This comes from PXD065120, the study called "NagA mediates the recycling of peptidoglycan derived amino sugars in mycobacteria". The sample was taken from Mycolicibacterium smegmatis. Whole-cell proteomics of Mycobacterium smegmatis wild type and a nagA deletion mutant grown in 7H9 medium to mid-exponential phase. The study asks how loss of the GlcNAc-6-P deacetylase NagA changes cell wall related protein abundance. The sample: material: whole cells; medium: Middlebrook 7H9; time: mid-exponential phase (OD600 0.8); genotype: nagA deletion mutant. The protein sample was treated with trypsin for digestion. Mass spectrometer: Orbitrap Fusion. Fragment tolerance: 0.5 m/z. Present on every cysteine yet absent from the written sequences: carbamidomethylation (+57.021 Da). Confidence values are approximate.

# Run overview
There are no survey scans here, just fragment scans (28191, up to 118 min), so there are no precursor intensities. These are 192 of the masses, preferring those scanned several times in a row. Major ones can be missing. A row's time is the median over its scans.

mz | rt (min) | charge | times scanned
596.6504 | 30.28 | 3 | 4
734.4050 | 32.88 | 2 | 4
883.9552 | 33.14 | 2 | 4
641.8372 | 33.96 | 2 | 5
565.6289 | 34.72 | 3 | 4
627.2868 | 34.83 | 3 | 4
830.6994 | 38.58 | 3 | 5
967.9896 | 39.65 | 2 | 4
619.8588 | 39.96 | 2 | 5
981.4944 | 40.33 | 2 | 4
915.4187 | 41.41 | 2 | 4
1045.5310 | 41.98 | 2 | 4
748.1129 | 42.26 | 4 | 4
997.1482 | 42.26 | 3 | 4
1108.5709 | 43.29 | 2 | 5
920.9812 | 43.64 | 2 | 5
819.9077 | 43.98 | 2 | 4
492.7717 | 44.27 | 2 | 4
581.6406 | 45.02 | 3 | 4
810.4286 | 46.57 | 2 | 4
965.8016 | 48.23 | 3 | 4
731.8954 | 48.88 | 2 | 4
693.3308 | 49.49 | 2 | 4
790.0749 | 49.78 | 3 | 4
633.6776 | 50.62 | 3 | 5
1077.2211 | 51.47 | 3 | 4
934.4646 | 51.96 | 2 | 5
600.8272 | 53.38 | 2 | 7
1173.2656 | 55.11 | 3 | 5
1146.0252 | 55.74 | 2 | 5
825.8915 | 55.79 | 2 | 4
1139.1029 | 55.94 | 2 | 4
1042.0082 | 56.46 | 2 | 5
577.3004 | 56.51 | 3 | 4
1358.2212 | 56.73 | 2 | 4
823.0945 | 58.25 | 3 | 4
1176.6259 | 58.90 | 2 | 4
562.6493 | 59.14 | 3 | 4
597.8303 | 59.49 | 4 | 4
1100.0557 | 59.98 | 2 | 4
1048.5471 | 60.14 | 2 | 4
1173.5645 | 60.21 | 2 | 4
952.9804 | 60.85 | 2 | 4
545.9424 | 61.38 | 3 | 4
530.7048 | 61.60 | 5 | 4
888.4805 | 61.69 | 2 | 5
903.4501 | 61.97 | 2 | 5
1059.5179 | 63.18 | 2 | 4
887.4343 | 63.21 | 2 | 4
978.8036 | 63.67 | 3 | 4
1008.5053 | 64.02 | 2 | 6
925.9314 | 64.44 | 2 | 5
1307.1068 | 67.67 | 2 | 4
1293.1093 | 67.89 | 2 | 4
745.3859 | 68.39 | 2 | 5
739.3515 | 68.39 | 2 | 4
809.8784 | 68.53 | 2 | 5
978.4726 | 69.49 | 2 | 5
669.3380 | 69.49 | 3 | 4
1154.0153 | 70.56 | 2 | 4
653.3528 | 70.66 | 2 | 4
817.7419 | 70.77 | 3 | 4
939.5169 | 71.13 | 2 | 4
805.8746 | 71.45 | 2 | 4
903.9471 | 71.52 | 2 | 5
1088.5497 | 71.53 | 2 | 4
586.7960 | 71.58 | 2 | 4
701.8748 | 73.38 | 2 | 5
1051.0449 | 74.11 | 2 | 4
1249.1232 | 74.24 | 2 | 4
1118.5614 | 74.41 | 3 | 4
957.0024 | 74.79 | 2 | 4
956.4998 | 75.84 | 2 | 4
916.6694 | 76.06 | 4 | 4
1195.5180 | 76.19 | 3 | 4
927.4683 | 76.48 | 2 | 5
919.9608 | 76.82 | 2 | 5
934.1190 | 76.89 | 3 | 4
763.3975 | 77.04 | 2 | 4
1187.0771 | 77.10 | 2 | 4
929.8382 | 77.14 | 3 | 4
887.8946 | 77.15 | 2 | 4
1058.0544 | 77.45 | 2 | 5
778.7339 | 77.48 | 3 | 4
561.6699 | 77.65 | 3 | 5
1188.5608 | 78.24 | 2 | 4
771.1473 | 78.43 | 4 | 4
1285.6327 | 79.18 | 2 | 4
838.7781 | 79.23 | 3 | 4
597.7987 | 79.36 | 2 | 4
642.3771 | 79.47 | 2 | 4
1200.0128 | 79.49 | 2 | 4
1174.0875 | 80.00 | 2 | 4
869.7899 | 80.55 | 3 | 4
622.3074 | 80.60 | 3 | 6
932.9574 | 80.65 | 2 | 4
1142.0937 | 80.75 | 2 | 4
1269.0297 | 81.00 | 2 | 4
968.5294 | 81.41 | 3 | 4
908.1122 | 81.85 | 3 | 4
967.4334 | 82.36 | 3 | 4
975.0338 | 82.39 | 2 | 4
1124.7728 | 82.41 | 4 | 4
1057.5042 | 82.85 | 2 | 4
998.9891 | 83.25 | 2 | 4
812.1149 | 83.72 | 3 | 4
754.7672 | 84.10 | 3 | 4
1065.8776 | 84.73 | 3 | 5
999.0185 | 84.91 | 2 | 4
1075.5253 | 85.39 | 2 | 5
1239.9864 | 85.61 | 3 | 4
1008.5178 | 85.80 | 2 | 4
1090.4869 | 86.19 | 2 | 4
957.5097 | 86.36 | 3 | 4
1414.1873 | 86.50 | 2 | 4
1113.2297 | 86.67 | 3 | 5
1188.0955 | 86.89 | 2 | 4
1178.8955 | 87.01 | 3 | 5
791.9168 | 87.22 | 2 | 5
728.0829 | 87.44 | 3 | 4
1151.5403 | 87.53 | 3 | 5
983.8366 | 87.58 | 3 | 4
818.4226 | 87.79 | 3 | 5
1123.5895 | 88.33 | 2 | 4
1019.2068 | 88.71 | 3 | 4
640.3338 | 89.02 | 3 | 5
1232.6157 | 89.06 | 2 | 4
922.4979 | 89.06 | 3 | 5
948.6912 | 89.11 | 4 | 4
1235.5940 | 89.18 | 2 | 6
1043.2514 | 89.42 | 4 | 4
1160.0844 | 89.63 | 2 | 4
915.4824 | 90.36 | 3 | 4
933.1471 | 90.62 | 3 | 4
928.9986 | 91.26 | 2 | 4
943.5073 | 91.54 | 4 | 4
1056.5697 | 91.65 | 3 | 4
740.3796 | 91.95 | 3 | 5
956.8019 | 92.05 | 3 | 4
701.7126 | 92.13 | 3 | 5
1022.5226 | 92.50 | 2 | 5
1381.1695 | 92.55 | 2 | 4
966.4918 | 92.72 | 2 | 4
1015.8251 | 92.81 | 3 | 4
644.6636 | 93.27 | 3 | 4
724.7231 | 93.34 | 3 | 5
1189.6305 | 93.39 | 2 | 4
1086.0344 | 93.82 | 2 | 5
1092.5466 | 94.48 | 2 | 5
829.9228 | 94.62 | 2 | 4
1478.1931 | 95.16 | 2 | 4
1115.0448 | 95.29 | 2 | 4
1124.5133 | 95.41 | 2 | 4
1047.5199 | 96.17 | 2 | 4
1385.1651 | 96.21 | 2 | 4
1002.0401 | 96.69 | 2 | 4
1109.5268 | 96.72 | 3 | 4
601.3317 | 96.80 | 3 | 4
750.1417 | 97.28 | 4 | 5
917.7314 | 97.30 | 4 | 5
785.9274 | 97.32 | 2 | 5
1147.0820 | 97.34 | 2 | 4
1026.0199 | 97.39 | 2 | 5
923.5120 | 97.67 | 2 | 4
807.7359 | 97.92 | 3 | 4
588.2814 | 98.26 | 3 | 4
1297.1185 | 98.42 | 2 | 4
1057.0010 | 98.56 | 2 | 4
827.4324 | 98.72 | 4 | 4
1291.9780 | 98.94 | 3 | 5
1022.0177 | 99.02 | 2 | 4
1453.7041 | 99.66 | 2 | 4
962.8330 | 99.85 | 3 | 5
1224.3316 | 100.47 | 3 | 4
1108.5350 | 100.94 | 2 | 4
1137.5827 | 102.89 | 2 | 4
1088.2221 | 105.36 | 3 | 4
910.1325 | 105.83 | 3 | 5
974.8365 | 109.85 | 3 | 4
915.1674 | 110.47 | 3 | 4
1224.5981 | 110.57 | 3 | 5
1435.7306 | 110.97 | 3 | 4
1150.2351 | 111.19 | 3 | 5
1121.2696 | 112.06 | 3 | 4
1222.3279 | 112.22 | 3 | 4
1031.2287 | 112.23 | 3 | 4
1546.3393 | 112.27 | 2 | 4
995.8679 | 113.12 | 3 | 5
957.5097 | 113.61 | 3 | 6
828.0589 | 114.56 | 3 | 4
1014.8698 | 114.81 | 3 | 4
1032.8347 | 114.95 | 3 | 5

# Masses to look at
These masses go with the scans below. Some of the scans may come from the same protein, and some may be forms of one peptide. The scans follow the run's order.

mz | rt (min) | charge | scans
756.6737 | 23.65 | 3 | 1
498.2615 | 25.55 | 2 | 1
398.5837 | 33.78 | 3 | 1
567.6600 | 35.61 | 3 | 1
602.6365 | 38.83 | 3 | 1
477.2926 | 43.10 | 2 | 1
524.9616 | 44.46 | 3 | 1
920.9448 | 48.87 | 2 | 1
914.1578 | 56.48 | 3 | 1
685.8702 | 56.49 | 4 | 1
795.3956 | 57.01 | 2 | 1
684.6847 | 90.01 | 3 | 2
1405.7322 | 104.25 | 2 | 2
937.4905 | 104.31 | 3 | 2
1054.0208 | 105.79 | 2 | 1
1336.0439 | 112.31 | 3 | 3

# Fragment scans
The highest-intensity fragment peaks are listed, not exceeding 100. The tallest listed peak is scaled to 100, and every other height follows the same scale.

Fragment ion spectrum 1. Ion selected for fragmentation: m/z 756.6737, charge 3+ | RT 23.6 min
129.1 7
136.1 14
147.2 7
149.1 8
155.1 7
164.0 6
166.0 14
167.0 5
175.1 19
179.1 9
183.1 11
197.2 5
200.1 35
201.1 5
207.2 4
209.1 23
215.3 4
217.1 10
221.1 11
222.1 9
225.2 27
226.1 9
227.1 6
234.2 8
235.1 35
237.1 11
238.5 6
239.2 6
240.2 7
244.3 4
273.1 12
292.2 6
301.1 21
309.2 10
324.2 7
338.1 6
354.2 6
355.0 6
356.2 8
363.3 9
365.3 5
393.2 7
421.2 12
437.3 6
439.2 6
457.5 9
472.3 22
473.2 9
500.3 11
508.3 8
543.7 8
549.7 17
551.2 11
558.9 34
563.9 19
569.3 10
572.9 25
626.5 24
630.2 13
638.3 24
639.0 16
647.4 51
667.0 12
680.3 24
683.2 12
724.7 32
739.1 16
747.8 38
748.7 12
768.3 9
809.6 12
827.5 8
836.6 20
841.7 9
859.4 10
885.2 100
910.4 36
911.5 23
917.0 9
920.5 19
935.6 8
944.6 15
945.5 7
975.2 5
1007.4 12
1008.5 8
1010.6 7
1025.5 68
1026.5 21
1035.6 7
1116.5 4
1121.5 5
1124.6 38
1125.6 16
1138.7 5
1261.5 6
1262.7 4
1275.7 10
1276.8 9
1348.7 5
Peak assignments:
175.1,y1 +R
338.1,y2 +Y
437.3,y3 +V
551.2,y4 +N
680.3,y5 +E
910.4,y7 +TE
1025.5,y8 +D
1124.6,y9 +V
1261.5,y10 +H
1348.7,y11 +S
768.3,y13(2+) +AD
836.6,y14(2+) +H
885.2,y15(2+) +P
200.1,b2 +AQ
363.3,b3 +Y
500.3,b4 +H
920.5,b8
1007.4,b9 +S
572.9,b10(2+) +H
859.4,b15(2+)
827.5,y14-H2O(2+)
944.6,y16-H2O(2+)
183.1,b2-NH3
563.9,b10-H2O(2+)
472.3,a4
569.3,a5
136.1,Y immonium
911.5,y7 isotope
1026.5,y8 isotope
1125.6,y9 isotope
1262.7,y10 isotope
Peptide call: AQYHPHADSHVDTEENVYR, 99%
From: IolE protein (MSMEG_4665, A0R190)

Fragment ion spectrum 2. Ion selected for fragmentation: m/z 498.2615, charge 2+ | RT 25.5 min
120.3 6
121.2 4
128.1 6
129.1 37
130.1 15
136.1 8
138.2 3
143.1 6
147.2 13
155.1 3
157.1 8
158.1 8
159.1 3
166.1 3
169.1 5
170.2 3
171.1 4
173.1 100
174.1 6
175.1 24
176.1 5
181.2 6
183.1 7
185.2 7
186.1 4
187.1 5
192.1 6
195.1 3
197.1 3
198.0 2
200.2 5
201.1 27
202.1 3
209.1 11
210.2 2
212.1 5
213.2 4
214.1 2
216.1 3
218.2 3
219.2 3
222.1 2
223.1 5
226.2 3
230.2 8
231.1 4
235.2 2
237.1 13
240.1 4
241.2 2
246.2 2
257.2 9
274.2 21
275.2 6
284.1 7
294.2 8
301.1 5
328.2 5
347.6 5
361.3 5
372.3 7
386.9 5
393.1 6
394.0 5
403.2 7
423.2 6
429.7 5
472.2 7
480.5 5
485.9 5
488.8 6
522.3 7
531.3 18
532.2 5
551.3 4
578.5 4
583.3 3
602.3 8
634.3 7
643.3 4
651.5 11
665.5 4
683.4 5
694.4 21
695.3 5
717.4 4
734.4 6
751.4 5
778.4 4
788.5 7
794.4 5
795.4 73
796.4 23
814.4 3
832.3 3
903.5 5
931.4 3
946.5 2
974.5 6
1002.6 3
Peak assignments:
175.1,y1 +R
403.2,y3 +EV
531.3,y4 +Q
694.4,y5 +Y
795.4,y6 +T
201.1,b2 +TV
157.1,y1-H2O
257.2,y2-NH3
778.4,y6-NH3
183.1,b2-H2O
284.1,b3-H2O
173.1,a2
274.2,y2 or a3
136.1,Y immonium
532.2,y4 isotope
695.3,y5 isotope
796.4,y6 isotope
Peptide call: TVTYQEVR, 99%
From: Histidinol dehydrogenase (MSMEI_1967, I7FI31)

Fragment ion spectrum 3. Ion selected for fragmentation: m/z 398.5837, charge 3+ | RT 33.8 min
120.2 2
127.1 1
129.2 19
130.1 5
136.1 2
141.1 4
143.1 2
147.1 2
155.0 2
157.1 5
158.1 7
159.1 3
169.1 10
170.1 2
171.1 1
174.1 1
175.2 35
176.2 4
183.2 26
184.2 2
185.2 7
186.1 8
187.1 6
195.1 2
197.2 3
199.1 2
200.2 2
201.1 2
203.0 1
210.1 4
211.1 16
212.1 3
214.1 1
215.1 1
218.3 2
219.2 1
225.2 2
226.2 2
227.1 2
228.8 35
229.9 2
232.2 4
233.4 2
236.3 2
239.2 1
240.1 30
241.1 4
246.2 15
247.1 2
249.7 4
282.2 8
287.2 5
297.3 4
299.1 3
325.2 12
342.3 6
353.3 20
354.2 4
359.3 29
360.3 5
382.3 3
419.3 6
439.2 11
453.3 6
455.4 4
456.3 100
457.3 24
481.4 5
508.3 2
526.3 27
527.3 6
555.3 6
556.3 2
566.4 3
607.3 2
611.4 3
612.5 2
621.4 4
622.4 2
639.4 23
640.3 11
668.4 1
Peak assignments:
175.2,y1 +R
246.2,y2 +A
359.3,y3 +L
456.3,y4 +P
228.8,y4(2+)
555.3,y5 +V
287.2,b3 +TGK
455.4,b5 +PA
526.3,b6 +A
639.4,b7 +L
439.2,y4-NH3
141.1,b2-H2O
360.3,y3 isotope
457.3,y4 isotope
527.3,b6 isotope
556.3,y5 isotope
640.3,b7 isotope
Peptide call: TGKPAALVPLAR, 99%
From: Oxppcycle protein OpcA (opcA, I7G8F6)

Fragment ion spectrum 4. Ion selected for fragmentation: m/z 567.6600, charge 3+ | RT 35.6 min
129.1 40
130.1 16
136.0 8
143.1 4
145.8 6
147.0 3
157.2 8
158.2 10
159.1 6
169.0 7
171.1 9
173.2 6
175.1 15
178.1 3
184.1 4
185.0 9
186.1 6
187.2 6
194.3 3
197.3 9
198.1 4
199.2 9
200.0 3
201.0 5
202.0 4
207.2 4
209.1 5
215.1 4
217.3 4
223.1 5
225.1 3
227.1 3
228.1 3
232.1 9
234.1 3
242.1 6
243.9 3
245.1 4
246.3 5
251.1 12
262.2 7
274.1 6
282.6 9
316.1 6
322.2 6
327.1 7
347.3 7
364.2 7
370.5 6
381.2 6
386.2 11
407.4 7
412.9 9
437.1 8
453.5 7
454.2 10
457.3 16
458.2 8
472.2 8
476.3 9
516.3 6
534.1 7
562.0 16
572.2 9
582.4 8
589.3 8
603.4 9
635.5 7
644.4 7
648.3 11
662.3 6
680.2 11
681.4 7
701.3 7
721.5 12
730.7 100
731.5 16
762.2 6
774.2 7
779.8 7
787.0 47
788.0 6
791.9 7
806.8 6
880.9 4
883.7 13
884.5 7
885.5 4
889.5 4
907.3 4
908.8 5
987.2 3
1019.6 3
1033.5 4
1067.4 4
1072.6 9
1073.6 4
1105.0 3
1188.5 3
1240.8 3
Peak assignments:
175.1,y1 +R
262.2,y2 +S
476.3,y4 +TL
589.3,y5 +L
1188.5,y11
680.2,y13(2+) +GL
730.7,y14(2+) +T
787.0,y15(2+) +I
242.1,b2 +KI
157.2,y1-H2O
158.2,y1-NH3
572.2,y5-NH3
721.5,y14-H2O(2+)
562.0,parent-H2O(3+)
Peptide call: KITGLREEGGALTLSR, 99%
From: Oxppcycle protein OpcA (opcA, I7G8F6)

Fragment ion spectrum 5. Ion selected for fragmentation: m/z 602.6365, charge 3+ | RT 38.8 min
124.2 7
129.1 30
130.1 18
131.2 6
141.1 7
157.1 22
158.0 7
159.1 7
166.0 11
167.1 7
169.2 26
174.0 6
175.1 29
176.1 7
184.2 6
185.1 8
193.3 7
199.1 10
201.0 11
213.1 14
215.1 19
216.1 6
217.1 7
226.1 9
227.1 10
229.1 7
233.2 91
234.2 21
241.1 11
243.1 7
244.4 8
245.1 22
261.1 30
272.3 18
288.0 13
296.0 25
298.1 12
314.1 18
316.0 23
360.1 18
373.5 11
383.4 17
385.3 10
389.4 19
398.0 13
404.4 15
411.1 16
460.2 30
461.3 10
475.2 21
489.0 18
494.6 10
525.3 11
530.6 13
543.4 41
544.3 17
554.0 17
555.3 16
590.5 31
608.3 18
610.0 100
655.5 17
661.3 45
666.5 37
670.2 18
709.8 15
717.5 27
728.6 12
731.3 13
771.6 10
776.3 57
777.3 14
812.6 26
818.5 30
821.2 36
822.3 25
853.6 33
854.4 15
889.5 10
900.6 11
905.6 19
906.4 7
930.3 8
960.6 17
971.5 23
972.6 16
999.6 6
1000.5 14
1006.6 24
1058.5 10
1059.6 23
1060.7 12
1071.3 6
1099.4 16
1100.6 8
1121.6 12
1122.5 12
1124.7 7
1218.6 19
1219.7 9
Peak assignments:
389.4,y3 +NKK
717.5,y6 +NDV
818.5,y7 +T
905.6,y8 +S
1006.6,y9 +T
1121.6,y10 +D
1218.6,y11 +P
610.0,y11(2+)
666.5,y12(2+) +L
261.1,b2 +M(+15.99)I
360.1,b3 +V
475.2,b4 +D
243.1,b2-H2O
233.2,a2
821.2,y15-H2O(2+) or b15-H2O(2+)
906.4,y8 isotope
1219.7,y11 isotope
Peptide call: M(+15.99)IVDLPDTSTNDVNKK, 99%
From: Oxppcycle protein OpcA (opcA, I7G8F6)

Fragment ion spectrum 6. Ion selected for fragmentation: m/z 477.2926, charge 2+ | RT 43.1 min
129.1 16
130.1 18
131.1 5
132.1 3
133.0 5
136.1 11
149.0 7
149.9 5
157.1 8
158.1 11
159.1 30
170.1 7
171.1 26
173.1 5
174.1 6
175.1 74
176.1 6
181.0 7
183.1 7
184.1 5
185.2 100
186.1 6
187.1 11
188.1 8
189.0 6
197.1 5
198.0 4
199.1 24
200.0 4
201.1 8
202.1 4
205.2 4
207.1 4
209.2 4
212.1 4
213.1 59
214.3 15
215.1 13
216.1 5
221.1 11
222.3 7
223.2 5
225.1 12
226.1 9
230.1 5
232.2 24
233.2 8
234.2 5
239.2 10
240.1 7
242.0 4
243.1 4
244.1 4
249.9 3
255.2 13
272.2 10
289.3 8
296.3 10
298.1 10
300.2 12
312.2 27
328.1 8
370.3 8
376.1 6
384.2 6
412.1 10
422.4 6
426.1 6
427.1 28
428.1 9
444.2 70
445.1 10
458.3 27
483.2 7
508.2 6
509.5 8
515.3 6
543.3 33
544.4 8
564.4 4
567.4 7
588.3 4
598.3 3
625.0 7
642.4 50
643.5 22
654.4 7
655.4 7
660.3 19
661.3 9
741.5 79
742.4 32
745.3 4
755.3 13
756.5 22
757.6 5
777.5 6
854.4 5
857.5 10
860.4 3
Peak assignments:
175.1,y1 +R
444.2,y4 +PGD
543.3,y5 +V
642.4,y6 +V
741.5,y7 +V
854.4,y8 +I
213.1,b2 +VI
312.2,b3 +V
158.1,y1-NH3
185.2,a2
272.2,y2-H2O or y5(2+)
445.1,y4 isotope
544.4,y5 isotope
643.5,y6 isotope
742.4,y7 isotope
Peptide call: VIVVVPGDR, 99%
From: Oxppcycle protein OpcA (opcA, I7G8F6)

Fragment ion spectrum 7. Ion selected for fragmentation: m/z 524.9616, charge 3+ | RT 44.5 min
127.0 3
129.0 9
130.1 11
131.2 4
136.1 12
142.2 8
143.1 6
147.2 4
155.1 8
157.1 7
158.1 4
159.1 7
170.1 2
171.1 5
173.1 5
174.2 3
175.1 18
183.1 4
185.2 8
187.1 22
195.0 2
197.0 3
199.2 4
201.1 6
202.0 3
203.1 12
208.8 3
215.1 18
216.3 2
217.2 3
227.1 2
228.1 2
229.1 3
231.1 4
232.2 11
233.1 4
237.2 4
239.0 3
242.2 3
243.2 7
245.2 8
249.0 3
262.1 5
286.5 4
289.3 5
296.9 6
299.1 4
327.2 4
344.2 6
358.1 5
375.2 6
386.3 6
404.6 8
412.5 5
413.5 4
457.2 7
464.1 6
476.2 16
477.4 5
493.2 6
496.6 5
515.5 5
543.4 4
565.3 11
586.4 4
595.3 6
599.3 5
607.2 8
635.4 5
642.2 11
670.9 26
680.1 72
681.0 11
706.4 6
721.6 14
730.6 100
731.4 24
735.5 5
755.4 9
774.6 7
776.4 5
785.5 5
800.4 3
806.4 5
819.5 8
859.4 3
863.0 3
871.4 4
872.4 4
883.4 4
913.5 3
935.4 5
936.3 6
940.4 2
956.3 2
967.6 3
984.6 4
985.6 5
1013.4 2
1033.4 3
Compared with scan 4, the neutral mass is about 128.10 Da lighter. The peaks in common include that scan's y1, y2, y4, y13(2+) and y14(2+).
Peak assignments:
175.1,y1 +R
262.1,y2 +S
375.2,y3 +L
476.2,y4 +T
680.1,y13(2+)
730.6,y14(2+) +T
215.1,b2 +IT
913.5,b9
984.6,b10 +A
670.9,y13-H2O(2+)
721.6,y14-H2O(2+)
187.1,a2
Peptide call: ITGLREEGGALTLSR, 99%
From: Oxppcycle protein OpcA (opcA, I7G8F6)

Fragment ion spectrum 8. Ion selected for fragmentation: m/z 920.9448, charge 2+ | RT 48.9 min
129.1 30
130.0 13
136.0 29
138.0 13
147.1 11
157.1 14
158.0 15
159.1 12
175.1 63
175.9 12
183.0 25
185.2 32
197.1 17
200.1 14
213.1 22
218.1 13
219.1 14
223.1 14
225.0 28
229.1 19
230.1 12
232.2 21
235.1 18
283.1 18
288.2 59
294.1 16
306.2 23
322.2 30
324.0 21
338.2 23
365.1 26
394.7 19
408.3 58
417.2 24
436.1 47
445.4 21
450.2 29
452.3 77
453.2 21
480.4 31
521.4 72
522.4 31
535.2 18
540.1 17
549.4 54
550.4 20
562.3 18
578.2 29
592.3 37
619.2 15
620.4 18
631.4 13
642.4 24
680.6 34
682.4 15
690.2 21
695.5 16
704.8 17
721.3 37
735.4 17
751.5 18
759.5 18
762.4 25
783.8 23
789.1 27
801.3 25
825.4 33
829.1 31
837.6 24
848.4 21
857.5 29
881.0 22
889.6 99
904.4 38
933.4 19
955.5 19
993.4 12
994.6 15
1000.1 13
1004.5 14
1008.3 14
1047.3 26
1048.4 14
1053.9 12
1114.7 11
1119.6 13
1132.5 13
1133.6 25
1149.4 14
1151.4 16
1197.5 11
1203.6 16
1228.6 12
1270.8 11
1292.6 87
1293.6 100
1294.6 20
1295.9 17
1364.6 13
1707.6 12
Peak assignments:
175.1,y1 +R
232.2,y2 +G
450.2,y4 +FA
1292.6,y12
829.1,y16(2+)
185.2,b2 +LA
436.1,b5 +GGH
549.4,b6 +L
889.6,b10
445.4,b10(2+)
1004.5,b11 +D
1133.6,b12 +E
562.3,y5-NH3
408.3,a5
521.4,a6
762.4,a9
157.1,a2 or y1-H2O
550.4,b6 isotope
Peptide call: LAGGHLPSGVDEEEFAGR, 99%
From: Phosphoglycerate mutase (MSMEI_6172, I7GFN5)

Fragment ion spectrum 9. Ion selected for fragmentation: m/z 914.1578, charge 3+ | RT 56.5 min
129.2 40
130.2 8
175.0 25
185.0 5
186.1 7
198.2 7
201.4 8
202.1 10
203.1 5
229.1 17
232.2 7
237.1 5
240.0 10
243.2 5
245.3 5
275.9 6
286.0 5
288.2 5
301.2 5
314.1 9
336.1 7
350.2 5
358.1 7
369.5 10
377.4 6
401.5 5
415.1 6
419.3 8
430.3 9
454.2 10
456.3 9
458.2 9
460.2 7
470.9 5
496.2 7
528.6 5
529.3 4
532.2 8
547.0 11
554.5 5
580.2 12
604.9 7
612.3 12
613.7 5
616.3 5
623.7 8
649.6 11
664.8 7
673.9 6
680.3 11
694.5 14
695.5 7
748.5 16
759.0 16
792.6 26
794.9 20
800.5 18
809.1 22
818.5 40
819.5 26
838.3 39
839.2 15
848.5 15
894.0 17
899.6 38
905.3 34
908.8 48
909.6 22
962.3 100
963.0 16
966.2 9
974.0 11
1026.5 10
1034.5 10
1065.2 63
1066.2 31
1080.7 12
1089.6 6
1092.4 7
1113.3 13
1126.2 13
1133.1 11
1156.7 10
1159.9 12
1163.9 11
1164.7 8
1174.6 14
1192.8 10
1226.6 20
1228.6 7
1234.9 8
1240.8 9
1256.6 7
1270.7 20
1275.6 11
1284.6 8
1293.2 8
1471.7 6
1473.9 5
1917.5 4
Peak assignments:
175.0,y1 +R
818.5,y8
908.8,y17(2+)
1065.2,y20(2+) +PSE
1256.6,y23(2+) +LNR
838.3,y23(3+)
229.1,b2 +VE
456.3,b4 +LN
612.3,b5 +R
1026.5,b9
1226.6,b11 +VT
962.3,b17(2+)
1133.1,b21(2+)
245.3,y2-NH3
358.1,y3-NH3
458.2,y4-H2O
529.3,y5-H2O
899.6,y17-H2O(2+)
1174.6,b22-H2O(2+)
314.1,a3
800.5,y8-H2O or y22(3+)
819.5,y8 isotope
Peptide call: VELNRPSETVTLSRPQDGITATLSR, 90%
From: Oxppcycle protein OpcA (opcA, I7G8F6)

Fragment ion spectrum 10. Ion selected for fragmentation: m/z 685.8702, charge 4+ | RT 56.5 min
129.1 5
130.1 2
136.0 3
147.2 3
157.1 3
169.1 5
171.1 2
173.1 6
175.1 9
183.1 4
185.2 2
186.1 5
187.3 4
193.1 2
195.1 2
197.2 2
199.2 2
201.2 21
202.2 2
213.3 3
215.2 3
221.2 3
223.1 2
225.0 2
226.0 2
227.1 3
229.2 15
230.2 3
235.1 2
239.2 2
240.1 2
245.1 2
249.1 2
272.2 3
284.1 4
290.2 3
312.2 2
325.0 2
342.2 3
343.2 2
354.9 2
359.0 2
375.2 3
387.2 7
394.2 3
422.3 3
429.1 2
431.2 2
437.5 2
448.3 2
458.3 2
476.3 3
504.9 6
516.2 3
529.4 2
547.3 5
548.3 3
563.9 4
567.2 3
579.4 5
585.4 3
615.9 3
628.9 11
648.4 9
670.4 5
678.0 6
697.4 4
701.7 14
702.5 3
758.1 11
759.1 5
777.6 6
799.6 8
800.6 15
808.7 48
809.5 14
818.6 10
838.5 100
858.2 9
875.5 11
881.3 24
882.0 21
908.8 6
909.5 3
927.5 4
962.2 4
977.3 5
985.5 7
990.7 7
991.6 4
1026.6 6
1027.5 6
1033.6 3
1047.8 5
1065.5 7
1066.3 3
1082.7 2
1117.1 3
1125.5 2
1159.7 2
Same neutral mass as scan 9, at another charge and at about the same time. Recurring here: that scan's b2, b9, y1, y8 and y23(3+).
Peak assignments:
175.1,y1 +R
375.2,y3 +LS
476.3,y4 +T
547.3,y5 +A
648.4,y6 +T
818.6,y8 +GI
701.7,y13(2+)
758.1,y14(2+) +L
808.7,y15(2+) +T
858.2,y16(2+) +V
838.5,y23(3+)
881.3,y24(3+) +E
229.2,b2 +VE
342.2,b3 +L
1026.6,b9
1125.5,b10 +V
529.4,y5-H2O
201.2,a2
800.6,y22(3+) or y8-H2O
875.5,y24-H2O(3+) or y24-NH3(3+)
Peptide call: VELNRPSETVTLSRPQDGITATLSR, 99%
From: Oxppcycle protein OpcA (opcA, I7G8F6)

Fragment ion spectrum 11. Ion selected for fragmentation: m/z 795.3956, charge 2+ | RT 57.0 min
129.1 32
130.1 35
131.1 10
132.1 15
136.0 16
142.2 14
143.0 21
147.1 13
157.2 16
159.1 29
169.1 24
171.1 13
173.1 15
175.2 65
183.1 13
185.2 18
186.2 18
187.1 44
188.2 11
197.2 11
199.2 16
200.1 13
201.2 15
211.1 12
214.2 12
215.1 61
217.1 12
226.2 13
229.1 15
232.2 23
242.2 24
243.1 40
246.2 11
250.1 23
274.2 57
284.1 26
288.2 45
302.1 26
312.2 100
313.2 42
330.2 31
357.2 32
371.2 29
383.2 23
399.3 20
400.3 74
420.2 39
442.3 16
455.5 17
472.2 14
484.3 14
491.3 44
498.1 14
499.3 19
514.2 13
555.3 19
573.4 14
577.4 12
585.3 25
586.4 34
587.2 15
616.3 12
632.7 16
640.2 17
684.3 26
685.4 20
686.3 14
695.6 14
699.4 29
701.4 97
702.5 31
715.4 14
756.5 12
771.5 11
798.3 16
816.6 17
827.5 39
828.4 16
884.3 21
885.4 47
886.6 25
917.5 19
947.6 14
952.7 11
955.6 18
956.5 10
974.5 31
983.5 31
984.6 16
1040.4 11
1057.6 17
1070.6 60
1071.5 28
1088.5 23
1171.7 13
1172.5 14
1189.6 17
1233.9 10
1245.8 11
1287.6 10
Peak assignments:
147.1,y1 +K
420.2,y3 +CI
491.3,y4 +A
701.4,y6 +PL
816.6,y7 +D
917.5,y8 +T
974.5,y9 +G
1088.5,y10 +N
1189.6,y11 +T
215.1,b2 +IT
330.2,b3 +D
616.3,b6 +ATN
129.1,y1-H2O
130.1,y1-NH3
586.4,y5-H2O
197.2,b2-H2O
312.2,b3-H2O
383.2,b4-H2O
484.3,b5-H2O
756.5,b8-H2O
187.1,a2
587.2,y5-H2O isotope
702.5,y6 isotope
Peptide call: ITDATNGTDPLACIK, 99%
From: Oxppcycle protein OpcA (opcA, I7G8F6)

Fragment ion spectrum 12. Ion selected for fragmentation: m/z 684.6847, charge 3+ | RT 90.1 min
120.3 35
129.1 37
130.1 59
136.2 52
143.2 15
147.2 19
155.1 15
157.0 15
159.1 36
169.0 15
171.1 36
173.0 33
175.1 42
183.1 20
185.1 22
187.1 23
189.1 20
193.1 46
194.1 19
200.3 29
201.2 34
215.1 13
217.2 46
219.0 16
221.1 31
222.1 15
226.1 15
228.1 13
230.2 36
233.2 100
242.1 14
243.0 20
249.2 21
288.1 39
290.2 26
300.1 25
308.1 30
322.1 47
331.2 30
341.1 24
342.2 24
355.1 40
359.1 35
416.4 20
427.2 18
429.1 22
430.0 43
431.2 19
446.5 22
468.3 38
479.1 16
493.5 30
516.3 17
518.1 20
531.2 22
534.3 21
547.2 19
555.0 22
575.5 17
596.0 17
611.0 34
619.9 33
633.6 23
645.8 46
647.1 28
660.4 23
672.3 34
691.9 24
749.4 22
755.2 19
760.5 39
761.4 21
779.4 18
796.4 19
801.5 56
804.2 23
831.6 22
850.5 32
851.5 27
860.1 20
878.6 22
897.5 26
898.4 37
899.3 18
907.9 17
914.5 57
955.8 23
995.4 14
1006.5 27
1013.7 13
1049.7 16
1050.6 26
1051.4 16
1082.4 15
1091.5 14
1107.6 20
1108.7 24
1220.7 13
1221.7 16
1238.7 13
Peak assignments:
147.2,y1 +K
416.4,y3 +RL
531.2,y4 +D
749.4,y6 +AF
878.6,y7 +E
1006.5,y8 +Q
1107.6,y9 +T
1220.7,y10 +L
611.0,y10(2+)
804.2,y13(2+) +VTW
217.2,b2 +TD
129.1,y1-H2O
660.4,y5-H2O
300.1,b3-H2O
189.1,a2
290.2,a3
120.3,F immonium
159.1,W immonium
Peptide call: TDTQVTWLTQEAFDRLK, 99%
From: Transcription elongation factor GreA (greA, A0R2X1)

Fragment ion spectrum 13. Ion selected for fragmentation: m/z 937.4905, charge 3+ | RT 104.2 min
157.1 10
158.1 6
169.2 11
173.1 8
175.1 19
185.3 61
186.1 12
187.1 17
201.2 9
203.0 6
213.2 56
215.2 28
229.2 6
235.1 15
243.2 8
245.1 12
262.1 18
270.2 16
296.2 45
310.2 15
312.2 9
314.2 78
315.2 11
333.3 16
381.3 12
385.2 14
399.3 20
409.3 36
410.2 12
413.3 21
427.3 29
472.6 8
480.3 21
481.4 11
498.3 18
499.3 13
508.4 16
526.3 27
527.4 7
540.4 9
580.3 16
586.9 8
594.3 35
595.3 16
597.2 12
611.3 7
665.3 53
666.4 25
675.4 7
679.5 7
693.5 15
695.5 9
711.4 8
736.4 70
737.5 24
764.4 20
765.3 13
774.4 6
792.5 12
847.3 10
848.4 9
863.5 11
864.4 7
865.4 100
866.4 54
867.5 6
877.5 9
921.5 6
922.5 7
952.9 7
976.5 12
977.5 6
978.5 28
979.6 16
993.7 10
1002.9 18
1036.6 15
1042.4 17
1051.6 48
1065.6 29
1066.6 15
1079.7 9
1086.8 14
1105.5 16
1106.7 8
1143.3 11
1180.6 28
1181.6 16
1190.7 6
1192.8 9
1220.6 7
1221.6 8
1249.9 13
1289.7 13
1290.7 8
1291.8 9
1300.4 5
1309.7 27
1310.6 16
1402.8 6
Peak assignments:
175.1,y1 +R
262.1,y2 +S
480.3,y4 +FA
594.3,y5 +N
665.3,y6 +A
736.4,y7 +A
865.4,y8 +E
978.5,y9 +I
1065.6,y10 +S
1180.6,y11 +D
1309.7,y12 +E
1086.8,y20(2+)
1143.3,y21(2+) +I
1192.8,y22(2+) +V
213.2,b2 +VL
314.2,b3 +T
427.3,b4 +L
526.3,b5 +V
1289.7,b12
1402.8,b13 +L
157.1,y1-H2O
245.1,y2-NH3
296.2,b3-H2O
409.3,b4-H2O
508.4,b5-H2O
185.3,a2
333.3,y3 or y6(2+)
410.2,b4-H2O isotope
527.4,b5 isotope
595.3,y5 isotope
666.4,y6 isotope
737.5,y7 isotope
866.4,y8 isotope
979.6,y9 isotope
1066.6,y10 isotope
1181.6,y11 isotope
1290.7,b12 isotope
1310.6,y12 isotope
Peptide call: VLTLVIAPHTEDLVEDSIEAANFASR, 99%
From: Oxppcycle protein OpcA (opcA, I7G8F6)

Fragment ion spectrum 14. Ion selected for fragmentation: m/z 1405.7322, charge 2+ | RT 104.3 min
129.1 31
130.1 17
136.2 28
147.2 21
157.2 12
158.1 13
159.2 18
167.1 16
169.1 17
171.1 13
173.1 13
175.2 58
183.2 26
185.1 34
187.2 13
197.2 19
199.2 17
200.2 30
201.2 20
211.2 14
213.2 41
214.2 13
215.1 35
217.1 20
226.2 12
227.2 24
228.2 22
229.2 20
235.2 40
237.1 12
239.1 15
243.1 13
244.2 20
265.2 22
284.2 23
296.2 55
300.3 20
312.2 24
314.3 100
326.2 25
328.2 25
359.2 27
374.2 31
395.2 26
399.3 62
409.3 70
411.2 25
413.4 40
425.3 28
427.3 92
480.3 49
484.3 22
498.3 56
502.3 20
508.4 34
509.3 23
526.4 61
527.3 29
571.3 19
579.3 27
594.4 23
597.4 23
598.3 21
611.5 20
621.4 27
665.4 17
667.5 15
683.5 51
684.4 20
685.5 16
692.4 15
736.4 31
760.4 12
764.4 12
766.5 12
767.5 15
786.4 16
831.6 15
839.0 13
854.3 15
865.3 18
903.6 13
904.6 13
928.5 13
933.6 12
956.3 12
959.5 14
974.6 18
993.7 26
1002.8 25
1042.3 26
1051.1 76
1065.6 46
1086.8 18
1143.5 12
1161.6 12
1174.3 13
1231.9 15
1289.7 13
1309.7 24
Same neutral mass as scan 13, in a different charge state and at about the same time. The peaks in common include scan 13's y1, y4, y5, y6, y7, y10, y12 and y20(2+).
Peak assignments:
175.2,y1 +R
480.3,y4 +FAS
594.4,y5 +N
665.4,y6 +A
736.4,y7 +A
1065.6,y10 +SIE
1309.7,y12 +ED
1002.8,y18(2+)
1051.1,y19(2+) +P
1086.8,y20(2+) +A
213.2,b2 +VL
314.3,b3 +T
427.3,b4 +L
526.4,b5 +V
1289.7,b12
158.1,y1-NH3
244.2,y2-H2O
296.2,b3-H2O
409.3,b4-H2O
508.4,b5-H2O
621.4,b6-H2O
185.1,a2
399.3,a4
611.5,a6
527.3,b5 isotope
Peptide call: VLTLVIAPHTEDLVEDSIEAANFASR, 99%
From: Oxppcycle protein OpcA (opcA, I7G8F6)

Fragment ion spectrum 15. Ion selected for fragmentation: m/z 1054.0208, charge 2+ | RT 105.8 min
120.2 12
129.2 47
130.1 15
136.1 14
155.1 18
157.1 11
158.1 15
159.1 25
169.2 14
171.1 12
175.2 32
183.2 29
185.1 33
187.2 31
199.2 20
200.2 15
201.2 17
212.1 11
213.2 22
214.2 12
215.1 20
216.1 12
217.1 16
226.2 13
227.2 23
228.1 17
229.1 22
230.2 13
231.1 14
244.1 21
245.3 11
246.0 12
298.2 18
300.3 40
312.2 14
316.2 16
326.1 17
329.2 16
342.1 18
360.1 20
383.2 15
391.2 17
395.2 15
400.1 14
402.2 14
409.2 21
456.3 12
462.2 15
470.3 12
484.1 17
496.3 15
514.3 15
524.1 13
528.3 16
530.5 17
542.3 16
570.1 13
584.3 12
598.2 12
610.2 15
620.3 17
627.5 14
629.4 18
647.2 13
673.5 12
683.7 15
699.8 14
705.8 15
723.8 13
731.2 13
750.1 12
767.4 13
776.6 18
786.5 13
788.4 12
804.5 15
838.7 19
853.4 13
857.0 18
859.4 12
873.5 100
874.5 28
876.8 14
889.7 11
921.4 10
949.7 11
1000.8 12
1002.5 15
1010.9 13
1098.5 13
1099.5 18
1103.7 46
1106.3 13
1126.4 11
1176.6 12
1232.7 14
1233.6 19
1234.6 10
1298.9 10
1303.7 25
Peak assignments:
175.2,y1 +R
360.1,y3 +GQ
620.3,y5 +FL
776.6,y7 +GV
873.5,y8 +P
1002.5,y9 +E
1103.7,y10 +T
1232.7,y11 +E
1303.7,y12 +A
187.2,b2 +DA
300.3,b3 +I
528.3,b5 +LD
804.5,b7 +FE
157.1,y1-H2O
169.2,b2-H2O
395.2,b4-H2O
786.5,b7-H2O
159.1,a2
120.2,F immonium
874.5,y8 isotope
Peptide call: DAILDFEAETEPGVFLGQR, 99%
From: Histidinol dehydrogenase (MSMEI_1967, I7FI31)

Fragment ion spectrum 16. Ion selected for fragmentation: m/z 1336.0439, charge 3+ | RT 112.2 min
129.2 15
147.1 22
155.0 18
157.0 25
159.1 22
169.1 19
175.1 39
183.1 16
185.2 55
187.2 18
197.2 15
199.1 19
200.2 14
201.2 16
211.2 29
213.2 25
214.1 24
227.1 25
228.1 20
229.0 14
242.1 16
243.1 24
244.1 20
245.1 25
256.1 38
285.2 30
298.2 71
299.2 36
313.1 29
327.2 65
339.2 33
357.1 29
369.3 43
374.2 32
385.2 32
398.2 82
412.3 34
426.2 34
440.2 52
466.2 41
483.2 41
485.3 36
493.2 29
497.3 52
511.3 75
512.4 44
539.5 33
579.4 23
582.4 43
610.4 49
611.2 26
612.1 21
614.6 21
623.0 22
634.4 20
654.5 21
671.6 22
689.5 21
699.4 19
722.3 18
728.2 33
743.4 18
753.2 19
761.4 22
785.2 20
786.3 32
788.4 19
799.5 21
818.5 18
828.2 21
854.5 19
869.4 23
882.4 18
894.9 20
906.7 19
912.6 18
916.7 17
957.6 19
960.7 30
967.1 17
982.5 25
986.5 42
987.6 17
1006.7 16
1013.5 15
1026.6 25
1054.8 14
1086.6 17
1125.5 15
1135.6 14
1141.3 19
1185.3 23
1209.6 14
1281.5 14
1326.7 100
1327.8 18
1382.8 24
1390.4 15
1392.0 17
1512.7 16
Peak assignments:
175.1,y1 +R
986.5,y9
1382.8,y13
1006.7,y19(2+)
1141.3,y22(2+) +AVV
1326.7,y26(2+)
1512.7,y29(2+) +PFE
185.2,b2 +AL
298.2,b3 +L
369.3,b4 +A
440.2,b5 +A
511.3,b6 +A
610.4,b7 +V
982.5,b10 +DQE
245.1,y2-NH3
1209.6,b12-NH3
159.1,W immonium
987.6,y9 isotope
Peptide call: ALLAAAVDQEPFEPVSSAVVSGLKDEPALDILAGWLASR, 90%
From: Oxppcycle protein OpcA (opcA, I7G8F6)

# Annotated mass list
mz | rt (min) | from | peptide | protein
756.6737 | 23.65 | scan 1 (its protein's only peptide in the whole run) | AQYHPHADSHVDTEENVYR | IolE protein (A0R190) (rests on one peptide)
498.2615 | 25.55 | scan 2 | TVTYQEVR | Histidinol dehydrogenase (I7FI31)
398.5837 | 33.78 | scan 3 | TGKPAALVPLAR | opcA
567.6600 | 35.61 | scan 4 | KITGLREEGGALTLSR | opcA
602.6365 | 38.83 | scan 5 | M(+15.99)IVDLPDTSTNDVNKK | opcA
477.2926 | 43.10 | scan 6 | VIVVVPGDR | opcA
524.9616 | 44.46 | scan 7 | ITGLREEGGALTLSR | opcA
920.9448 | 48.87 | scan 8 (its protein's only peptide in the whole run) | LAGGHLPSGVDEEEFAGR | Phosphoglycerate mutase (I7GFN5) (rests on one peptide)
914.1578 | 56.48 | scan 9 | VELNRPSETVTLSRPQDGITATLSR | opcA
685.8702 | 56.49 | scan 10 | VELNRPSETVTLSRPQDGITATLSR | opcA
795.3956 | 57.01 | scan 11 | ITDATNGTDPLACIK | opcA
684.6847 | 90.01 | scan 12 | TDTQVTWLTQEAFDRLK | greA
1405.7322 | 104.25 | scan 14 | VLTLVIAPHTEDLVEDSIEAANFASR | opcA
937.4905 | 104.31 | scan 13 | VLTLVIAPHTEDLVEDSIEAANFASR | opcA
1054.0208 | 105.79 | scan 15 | DAILDFEAETEPGVFLGQR | Histidinol dehydrogenase (I7FI31)
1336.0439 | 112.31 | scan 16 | ALLAAAVDQEPFEPVSSAVVSGLKDEPALDILAGWLASR | opcA

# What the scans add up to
- Scans 2 and 15: 2 peptides of Histidinol dehydrogenase (MSMEI_1967, I7FI31). These scans cover residues 93-111 and 381-388 of its 439 residues.
- Scans 3, 4, 5, 6, 7, 9, 10, 11, 13, 14 and 16: 9 peptides of Oxppcycle protein OpcA (opcA, I7G8F6). These scans cover residues 1-57, 63-71, 145-159, 182-220 and 234-270 of its 303 residues.